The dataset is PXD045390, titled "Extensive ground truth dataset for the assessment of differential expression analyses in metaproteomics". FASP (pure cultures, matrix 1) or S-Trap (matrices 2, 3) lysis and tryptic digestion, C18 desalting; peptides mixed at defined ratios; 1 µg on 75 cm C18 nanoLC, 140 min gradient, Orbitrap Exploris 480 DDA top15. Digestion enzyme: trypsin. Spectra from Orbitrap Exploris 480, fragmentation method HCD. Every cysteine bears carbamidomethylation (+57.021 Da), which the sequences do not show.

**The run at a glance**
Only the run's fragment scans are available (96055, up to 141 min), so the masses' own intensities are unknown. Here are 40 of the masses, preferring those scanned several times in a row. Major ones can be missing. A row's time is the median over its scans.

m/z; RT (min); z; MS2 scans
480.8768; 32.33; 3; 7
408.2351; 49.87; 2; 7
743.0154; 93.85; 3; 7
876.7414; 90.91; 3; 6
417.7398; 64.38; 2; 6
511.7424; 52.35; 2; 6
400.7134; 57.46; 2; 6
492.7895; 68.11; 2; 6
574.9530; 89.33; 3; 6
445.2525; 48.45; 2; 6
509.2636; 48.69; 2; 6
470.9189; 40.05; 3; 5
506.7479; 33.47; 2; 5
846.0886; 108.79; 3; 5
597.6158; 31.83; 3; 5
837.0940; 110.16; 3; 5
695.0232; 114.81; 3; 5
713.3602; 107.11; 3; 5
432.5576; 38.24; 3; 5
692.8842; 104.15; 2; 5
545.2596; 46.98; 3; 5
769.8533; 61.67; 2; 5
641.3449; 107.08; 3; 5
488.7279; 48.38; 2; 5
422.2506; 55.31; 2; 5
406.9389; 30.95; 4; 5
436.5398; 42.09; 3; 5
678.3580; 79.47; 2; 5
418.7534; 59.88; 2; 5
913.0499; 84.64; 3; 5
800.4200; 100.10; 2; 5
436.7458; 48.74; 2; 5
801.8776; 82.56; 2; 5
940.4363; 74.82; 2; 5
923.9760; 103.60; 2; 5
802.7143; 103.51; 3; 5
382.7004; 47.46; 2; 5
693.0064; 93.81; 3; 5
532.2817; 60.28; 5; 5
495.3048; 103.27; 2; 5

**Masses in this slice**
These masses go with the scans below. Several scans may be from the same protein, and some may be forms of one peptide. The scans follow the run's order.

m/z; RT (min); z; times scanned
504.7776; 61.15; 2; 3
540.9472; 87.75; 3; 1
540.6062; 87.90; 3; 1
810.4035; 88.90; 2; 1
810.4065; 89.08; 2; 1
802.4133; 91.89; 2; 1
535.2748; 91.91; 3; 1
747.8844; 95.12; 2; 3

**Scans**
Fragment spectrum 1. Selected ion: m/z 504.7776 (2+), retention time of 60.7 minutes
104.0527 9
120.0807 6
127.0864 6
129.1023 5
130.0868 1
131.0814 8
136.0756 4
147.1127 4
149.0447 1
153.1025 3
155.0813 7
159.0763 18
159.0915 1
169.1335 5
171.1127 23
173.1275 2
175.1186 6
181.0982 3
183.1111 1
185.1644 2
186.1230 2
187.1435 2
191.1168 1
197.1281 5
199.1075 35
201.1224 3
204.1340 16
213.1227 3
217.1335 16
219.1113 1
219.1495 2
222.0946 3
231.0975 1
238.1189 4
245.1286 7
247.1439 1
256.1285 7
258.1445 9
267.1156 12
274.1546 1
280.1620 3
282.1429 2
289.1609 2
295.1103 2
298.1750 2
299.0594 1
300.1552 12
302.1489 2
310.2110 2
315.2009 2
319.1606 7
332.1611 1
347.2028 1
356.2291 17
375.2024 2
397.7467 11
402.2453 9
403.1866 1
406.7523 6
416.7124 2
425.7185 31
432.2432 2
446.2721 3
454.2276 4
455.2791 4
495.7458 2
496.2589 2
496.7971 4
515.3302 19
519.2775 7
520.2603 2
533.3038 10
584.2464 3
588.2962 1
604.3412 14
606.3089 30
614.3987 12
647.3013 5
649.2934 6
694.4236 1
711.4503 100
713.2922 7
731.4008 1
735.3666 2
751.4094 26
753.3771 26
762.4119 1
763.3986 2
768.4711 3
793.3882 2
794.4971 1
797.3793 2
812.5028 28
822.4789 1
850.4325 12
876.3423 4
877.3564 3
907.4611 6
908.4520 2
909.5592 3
Fragment annotation: 175.1186 = y1+, 347.2028 = y3+, 446.2721 = y4+, 533.3038 = y5+, 604.3412 = y6+, 751.4094 = y7+, 159.0763 = b2+, 258.1445 = b3+, 131.0814 = a2+, 496.2589 = precursor-NH3++, 120.0807 = imm F
First choice: TGVFASVATR, probability 90%
From: Homoserine dehydrogenase (hom1, Q1MHH4, Rhizobium johnstonii)
Apparently also in the isolation window: TGPFSSIDGK (2+, m/z 504.75): 147.1127 = y1+, 204.1340 = y2+, 256.1285 = b3+, 319.1606 = y3+, 432.2432 = y4+, 519.2775 = y5+, 606.3089 = y6+, 753.3771 = y7+, 850.4325 = y8+

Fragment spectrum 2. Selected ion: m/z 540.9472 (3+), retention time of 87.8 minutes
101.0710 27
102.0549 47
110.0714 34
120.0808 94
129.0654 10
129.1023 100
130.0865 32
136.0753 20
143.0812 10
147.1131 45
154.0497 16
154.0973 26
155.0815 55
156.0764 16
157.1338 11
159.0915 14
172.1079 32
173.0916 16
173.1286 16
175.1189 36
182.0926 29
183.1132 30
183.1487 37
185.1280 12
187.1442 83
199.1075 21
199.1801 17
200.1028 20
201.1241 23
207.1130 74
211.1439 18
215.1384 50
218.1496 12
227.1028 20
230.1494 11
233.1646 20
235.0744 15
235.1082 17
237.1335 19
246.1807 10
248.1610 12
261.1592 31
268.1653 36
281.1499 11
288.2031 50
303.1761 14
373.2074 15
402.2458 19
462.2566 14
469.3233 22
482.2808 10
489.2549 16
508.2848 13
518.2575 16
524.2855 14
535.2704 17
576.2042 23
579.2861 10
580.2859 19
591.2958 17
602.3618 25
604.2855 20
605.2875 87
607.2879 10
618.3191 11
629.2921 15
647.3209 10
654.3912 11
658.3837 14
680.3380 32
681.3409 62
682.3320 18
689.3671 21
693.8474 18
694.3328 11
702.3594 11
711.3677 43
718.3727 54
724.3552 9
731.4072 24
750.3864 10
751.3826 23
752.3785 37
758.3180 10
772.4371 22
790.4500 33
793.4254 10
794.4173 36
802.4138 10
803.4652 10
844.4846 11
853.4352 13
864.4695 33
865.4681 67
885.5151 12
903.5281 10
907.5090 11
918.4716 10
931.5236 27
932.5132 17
Fragment annotation: 175.1189 = y1+, 303.1761 = y2+, 402.2458 = y3+, 602.3618 = y5+, 731.4072 = y6+, 844.4846 = y7+, 931.5236 = y8+, 576.2042 = b5+, 155.0815 = b2-CH4SO+, 758.3180 = b7-H2O+, 101.0710 = imm Q, 102.0549 = imm E
First choice: M[Oxidation]AENNISLESIVQR isolated at M+1, probability 85%
From: Homoserine dehydrogenase (hom1, Q1MHH4, Rhizobium johnstonii)

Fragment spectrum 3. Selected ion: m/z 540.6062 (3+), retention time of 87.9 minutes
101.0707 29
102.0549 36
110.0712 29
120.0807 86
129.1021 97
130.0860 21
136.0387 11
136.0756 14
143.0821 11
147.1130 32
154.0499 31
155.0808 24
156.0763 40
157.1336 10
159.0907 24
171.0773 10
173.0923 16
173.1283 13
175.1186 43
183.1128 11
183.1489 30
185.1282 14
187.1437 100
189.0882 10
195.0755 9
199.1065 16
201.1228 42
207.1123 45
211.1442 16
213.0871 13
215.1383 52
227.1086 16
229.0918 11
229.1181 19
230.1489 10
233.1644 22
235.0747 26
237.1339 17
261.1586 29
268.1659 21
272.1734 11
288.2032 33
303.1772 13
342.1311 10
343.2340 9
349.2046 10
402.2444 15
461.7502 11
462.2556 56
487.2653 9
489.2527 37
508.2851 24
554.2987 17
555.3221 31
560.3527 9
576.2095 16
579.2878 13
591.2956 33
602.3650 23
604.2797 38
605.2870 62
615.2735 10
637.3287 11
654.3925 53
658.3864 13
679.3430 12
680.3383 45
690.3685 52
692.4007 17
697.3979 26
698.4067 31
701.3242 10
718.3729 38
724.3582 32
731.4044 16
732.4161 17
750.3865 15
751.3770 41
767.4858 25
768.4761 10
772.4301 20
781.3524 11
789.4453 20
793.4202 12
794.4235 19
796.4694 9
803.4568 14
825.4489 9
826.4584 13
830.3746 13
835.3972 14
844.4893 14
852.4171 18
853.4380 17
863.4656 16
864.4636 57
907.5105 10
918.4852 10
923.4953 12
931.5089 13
Fragment annotation: 175.1186 = y1+, 303.1772 = y2+, 402.2444 = y3+, 602.3650 = y5+, 731.4044 = y6+, 844.4893 = y7+, 931.5089 = y8+, 576.2095 = b5+, 155.0808 = b2-CH4SO+, 101.0707 = imm Q, 102.0549 = imm E
First choice: M[Oxidation]AENNISLESIVQR, probability 90%
From: Homoserine dehydrogenase (hom1, Q1MHH4, Rhizobium johnstonii)
Apparently also in the isolation window: FINNPDEVVEDTVK (3+, m/z 540.27): 147.1130 = y1+, 261.1586 = b2+, 462.2556 = y4+, 591.2956 = y5+, 690.3685 = y6+, 701.3242 = b6+

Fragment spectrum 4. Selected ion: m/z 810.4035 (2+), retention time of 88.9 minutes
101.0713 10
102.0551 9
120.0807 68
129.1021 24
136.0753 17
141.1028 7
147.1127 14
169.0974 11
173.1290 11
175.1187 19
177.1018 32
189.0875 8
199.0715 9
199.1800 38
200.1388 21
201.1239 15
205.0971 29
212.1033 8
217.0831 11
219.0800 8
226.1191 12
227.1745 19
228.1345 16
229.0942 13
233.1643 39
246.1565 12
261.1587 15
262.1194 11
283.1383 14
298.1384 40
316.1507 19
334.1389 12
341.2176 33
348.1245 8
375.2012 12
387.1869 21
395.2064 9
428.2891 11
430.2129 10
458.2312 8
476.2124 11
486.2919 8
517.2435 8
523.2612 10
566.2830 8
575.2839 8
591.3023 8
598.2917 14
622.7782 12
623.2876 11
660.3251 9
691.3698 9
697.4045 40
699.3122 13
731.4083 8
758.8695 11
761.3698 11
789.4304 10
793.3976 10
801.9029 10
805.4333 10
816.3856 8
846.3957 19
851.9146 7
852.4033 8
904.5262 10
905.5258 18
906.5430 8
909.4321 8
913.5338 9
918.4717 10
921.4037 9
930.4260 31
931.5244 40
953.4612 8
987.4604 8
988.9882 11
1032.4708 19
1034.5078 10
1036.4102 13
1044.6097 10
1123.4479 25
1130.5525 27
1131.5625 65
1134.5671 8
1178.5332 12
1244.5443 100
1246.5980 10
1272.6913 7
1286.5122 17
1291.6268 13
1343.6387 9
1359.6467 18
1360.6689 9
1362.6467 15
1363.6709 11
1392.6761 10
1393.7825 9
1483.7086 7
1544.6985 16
Same neutral mass as scan 3, in a different charge state. Shared peaks include scan 3's y1+, y6+ and y8+.
Fragment annotation: 175.1187 = y1+, 731.4083 = y6+, 931.5244 = y8+, 1044.6097 = y9+, 1272.6913 = y11+, 219.0800 = b2+, 348.1245 = b3+, 801.9029 = precursor-NH3++, 101.0713 = imm Q, 102.0551 = imm E
First choice: M[Oxidation]AENNISLESIVQR, probability 90%
From: Homoserine dehydrogenase (hom1, Q1MHH4, Rhizobium johnstonii)
Apparently also in the isolation window: DTVAANPAFGGSVPDGEWHQYGR (3+, m/z 811.04): 217.0831 = b2+, 316.1507 = b3+, 387.1869 = b4+, 395.2064 = y3+, 523.2612 = y4+, 660.3251 = y5+, 1032.4708 = y8+, 1244.5443 = y10+, 1544.6985 = y14+

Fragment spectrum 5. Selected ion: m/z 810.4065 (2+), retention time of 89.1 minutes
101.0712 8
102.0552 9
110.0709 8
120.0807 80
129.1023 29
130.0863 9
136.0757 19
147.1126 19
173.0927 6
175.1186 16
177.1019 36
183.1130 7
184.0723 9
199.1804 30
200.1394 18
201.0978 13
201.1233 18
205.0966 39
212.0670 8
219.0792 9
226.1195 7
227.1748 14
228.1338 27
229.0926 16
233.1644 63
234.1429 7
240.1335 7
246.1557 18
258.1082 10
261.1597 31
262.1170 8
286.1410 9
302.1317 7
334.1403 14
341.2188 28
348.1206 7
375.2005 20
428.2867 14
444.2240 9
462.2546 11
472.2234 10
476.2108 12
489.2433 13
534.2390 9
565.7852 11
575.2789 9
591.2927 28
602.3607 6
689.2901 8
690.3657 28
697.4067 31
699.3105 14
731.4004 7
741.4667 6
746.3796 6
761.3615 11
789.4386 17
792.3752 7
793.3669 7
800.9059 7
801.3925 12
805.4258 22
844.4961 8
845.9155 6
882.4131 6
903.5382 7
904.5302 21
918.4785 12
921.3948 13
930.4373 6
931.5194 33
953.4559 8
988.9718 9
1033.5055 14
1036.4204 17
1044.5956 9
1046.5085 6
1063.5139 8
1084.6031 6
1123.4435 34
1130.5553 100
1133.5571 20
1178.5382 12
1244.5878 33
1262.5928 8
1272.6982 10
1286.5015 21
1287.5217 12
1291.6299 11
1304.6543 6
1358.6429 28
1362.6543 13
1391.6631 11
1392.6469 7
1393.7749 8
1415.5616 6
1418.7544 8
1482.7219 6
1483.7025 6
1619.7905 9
The same neutral mass as scan 3, in a different charge state. The peaks in common include scan 3's y1+, y5+, y6+, y7+ and y8+.
Fragment annotation: 175.1186 = y1+, 602.3607 = y5+, 731.4004 = y6+, 844.4961 = y7+, 931.5194 = y8+, 1044.5956 = y9+, 1272.6982 = y11+, 219.0792 = b2+, 348.1206 = b3+, 689.2901 = b6+, 801.3925 = precursor-H2O++, 101.0712 = imm Q, 102.0552 = imm E
First choice: M[Oxidation]AENNISLESIVQR, probability 90%
From: Homoserine dehydrogenase (hom1, Q1MHH4, Rhizobium johnstonii)
Apparently also in the isolation window: FINNPDEVVEDTVK (2+, m/z 809.90): 147.1126 = y1+, 261.1597 = b2+, 375.2005 = b3+, 462.2546 = y4+, 489.2433 = b4+, 591.2927 = y5+, 690.3657 = y6+, 789.4386 = y7+, 918.4785 = y8+, 1033.5055 = y9+, 1130.5553 = y10+, 1358.6429 = y12+

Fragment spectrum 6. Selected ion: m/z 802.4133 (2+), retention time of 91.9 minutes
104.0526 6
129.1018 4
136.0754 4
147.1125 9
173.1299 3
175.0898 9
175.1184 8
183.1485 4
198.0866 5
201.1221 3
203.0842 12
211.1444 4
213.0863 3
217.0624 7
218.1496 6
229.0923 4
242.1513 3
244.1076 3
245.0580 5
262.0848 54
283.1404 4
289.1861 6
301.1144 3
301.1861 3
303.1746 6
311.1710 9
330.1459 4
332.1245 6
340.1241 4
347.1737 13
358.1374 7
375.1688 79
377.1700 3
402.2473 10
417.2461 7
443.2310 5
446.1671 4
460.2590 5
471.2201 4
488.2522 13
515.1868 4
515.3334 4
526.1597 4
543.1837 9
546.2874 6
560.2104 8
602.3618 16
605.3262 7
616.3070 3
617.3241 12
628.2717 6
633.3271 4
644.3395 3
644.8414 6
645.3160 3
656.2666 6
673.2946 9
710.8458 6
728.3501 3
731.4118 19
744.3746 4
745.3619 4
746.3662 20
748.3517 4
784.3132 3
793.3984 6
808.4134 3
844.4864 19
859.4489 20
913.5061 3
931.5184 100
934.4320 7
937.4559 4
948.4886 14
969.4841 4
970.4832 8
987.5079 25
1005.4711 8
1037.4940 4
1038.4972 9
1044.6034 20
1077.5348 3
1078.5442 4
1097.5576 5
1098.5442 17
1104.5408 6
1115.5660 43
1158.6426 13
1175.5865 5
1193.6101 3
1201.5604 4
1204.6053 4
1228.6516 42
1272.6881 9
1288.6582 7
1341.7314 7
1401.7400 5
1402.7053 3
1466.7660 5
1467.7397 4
Relative to scan 4, this peptide measures about 15.98 Da lighter. Shared peaks include scan 4's y1+, y6+, y8+, y9+ and y11+.
Fragment annotation: 175.1184 = y1+, 303.1746 = y2+, 402.2473 = y3+, 515.3334 = y4+, 602.3618 = y5+, 731.4118 = y6+, 844.4864 = y7+, 931.5184 = y8+, 1044.6034 = y9+, 1158.6426 = y10+, 1272.6881 = y11+, 1401.7400 = y12+, 203.0842 = b2+, 332.1245 = b3+, 446.1671 = b4+, 560.2104 = b5+, 673.2946 = b6+, 913.5061 = y8-H2O+, 543.1837 = b5-NH3+, 656.2666 = b6-NH3+, 175.0898 = a2+, 793.3984 = precursor-H2O++, 340.1241 = ENN-H2O internal, 358.1374 = ENN internal, 471.2201 = ENNI internal, 104.0526 = imm M
First choice: MAENNISLESIVQR, probability 99%
From: Homoserine dehydrogenase (hom1, Q1MHH4, Rhizobium johnstonii)
Apparently also in the isolation window: M[Oxidation]NIIQQLEAEQAAK (2+, m/z 801.92): 147.1125 = y1+, 218.1496 = y2+, 262.0848 = b2+, 289.1861 = y3+, 375.1688 = b3+, 417.2461 = y4+, 488.2522 = b4+, 546.2874 = y5+, 616.3070 = b5+, 617.3241 = y6+, 746.3662 = y7+, 859.4489 = y8+, 987.5079 = y9+, 1115.5660 = y10+, 1228.6516 = y11+, 1341.7314 = y12+

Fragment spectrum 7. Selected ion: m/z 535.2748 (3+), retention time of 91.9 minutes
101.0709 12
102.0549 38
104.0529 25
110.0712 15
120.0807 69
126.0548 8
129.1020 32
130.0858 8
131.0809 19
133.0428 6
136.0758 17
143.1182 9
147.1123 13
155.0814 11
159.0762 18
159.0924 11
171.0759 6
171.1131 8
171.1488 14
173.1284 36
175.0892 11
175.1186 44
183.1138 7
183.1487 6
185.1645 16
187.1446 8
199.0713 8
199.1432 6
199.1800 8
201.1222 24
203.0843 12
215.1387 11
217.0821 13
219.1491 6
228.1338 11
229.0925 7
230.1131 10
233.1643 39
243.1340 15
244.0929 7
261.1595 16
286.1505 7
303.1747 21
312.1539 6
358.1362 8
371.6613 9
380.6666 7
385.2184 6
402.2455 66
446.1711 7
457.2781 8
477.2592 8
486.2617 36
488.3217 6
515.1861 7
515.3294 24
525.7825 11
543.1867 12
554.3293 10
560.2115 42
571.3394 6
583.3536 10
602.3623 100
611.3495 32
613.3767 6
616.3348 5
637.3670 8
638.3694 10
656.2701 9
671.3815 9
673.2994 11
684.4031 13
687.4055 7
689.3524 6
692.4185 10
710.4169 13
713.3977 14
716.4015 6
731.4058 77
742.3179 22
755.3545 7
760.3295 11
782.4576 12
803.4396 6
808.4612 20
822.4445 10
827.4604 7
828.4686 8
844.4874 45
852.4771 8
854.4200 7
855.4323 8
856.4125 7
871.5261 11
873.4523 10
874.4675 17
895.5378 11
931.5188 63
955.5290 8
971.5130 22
Same neutral mass as scan 6, at another charge and at about the same time. Recurring here: scan 6's y1+, y2+, y3+, y4+, y5+, y6+, y7+ and y8+.
Fragment annotation: 175.1186 = y1+, 303.1747 = y2+, 402.2455 = y3+, 515.3294 = y4+, 602.3623 = y5+, 731.4058 = y6+, 844.4874 = y7+, 931.5188 = y8+, 203.0843 = b2+, 446.1711 = b4+, 560.2115 = b5+, 673.2994 = b6+, 760.3295 = b7+, 286.1505 = y2-NH3+, 385.2184 = y3-NH3+, 713.3977 = y6-H2O+, 827.4604 = y7-NH3+, 543.1867 = b5-NH3+, 656.2701 = b6-NH3+, 742.3179 = b7-H2O+, 175.0892 = a2+, 358.1362 = ENN internal, 101.0709 = imm Q, 102.0549 = imm E, 104.0529 = imm M
First choice: MAENNISLESIVQR, probability 99%
From: Homoserine dehydrogenase (hom1, Q1MHH4, Rhizobium johnstonii)

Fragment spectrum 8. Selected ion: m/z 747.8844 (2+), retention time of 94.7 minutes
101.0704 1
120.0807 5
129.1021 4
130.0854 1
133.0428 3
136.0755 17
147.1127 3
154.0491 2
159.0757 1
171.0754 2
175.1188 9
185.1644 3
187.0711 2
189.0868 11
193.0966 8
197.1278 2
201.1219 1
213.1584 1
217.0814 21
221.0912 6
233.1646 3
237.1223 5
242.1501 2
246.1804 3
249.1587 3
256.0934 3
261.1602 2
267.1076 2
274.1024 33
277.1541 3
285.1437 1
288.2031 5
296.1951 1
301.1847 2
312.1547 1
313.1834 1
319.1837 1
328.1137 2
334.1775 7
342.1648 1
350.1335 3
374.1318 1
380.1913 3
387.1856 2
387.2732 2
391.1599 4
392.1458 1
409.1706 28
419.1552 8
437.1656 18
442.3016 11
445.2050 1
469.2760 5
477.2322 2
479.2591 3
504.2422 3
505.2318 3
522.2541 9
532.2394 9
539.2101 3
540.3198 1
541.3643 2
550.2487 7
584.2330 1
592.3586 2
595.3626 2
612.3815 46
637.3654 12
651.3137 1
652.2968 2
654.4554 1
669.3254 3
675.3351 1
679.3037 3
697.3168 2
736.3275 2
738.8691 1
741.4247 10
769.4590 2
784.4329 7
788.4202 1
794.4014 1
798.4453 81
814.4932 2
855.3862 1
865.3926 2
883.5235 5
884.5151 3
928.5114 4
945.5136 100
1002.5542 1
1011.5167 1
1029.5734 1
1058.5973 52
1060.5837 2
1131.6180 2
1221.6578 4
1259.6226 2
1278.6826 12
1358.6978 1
Fragment annotation: 175.1188 = y1+, 288.2031 = y2+, 387.2732 = y3+, 612.3815 = y5+, 741.4247 = y6+, 798.4453 = y7+, 945.5136 = y8+, 1058.5973 = y9+, 1221.6578 = y10+, 1278.6826 = y11+, 217.0814 = b2+, 274.1024 = b3+, 437.1656 = b4+, 550.2487 = b5+, 697.3168 = b6+, 256.0934 = b3-H2O+, 419.1552 = b4-H2O+, 532.2394 = b5-H2O+, 679.3037 = b6-H2O+, 736.3275 = b7-H2O+, 189.0868 = a2+, 409.1706 = a4+, 522.2541 = a5+, 669.3254 = a6+, 738.8691 = precursor-H2O++, 159.0757 = EG-CO internal, 185.1644 = VI-CO internal, 187.0711 = EG internal, 193.0966 = GY-CO internal, 213.1584 = VI internal, 221.0912 = GY internal, 233.1646 = LF-CO internal, 249.1587 = YL-CO internal, 261.1602 = LF internal, 277.1541 = YL internal, 334.1775 = GYL internal, 350.1335 = EGY internal, 101.0704 = imm Q, 120.0807 = imm F, 136.0755 = imm Y
First choice: SEGYLFGEPQVIR, probability 99%
From: Homoserine dehydrogenase (hom1, Q1MHH4, Rhizobium johnstonii)

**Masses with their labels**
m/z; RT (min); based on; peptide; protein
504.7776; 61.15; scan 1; TGVFASVATR; hom1
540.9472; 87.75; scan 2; M[Oxidation]AENNISLESIVQR isolated at M+1; hom1
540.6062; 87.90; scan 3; M[Oxidation]AENNISLESIVQR; hom1
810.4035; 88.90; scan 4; M[Oxidation]AENNISLESIVQR; hom1
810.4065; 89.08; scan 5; M[Oxidation]AENNISLESIVQR; hom1
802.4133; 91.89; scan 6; MAENNISLESIVQR; hom1
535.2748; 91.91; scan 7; MAENNISLESIVQR; hom1
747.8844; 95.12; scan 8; SEGYLFGEPQVIR; hom1

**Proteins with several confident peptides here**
- Scans 1, 2, 3, 4, 5, 6, 7 and 8: 3 peptides of Homoserine dehydrogenase (hom1, Q1MHH4, Rhizobium johnstonii). These scans cover residues 364-387 and 421-433 of its 441 residues.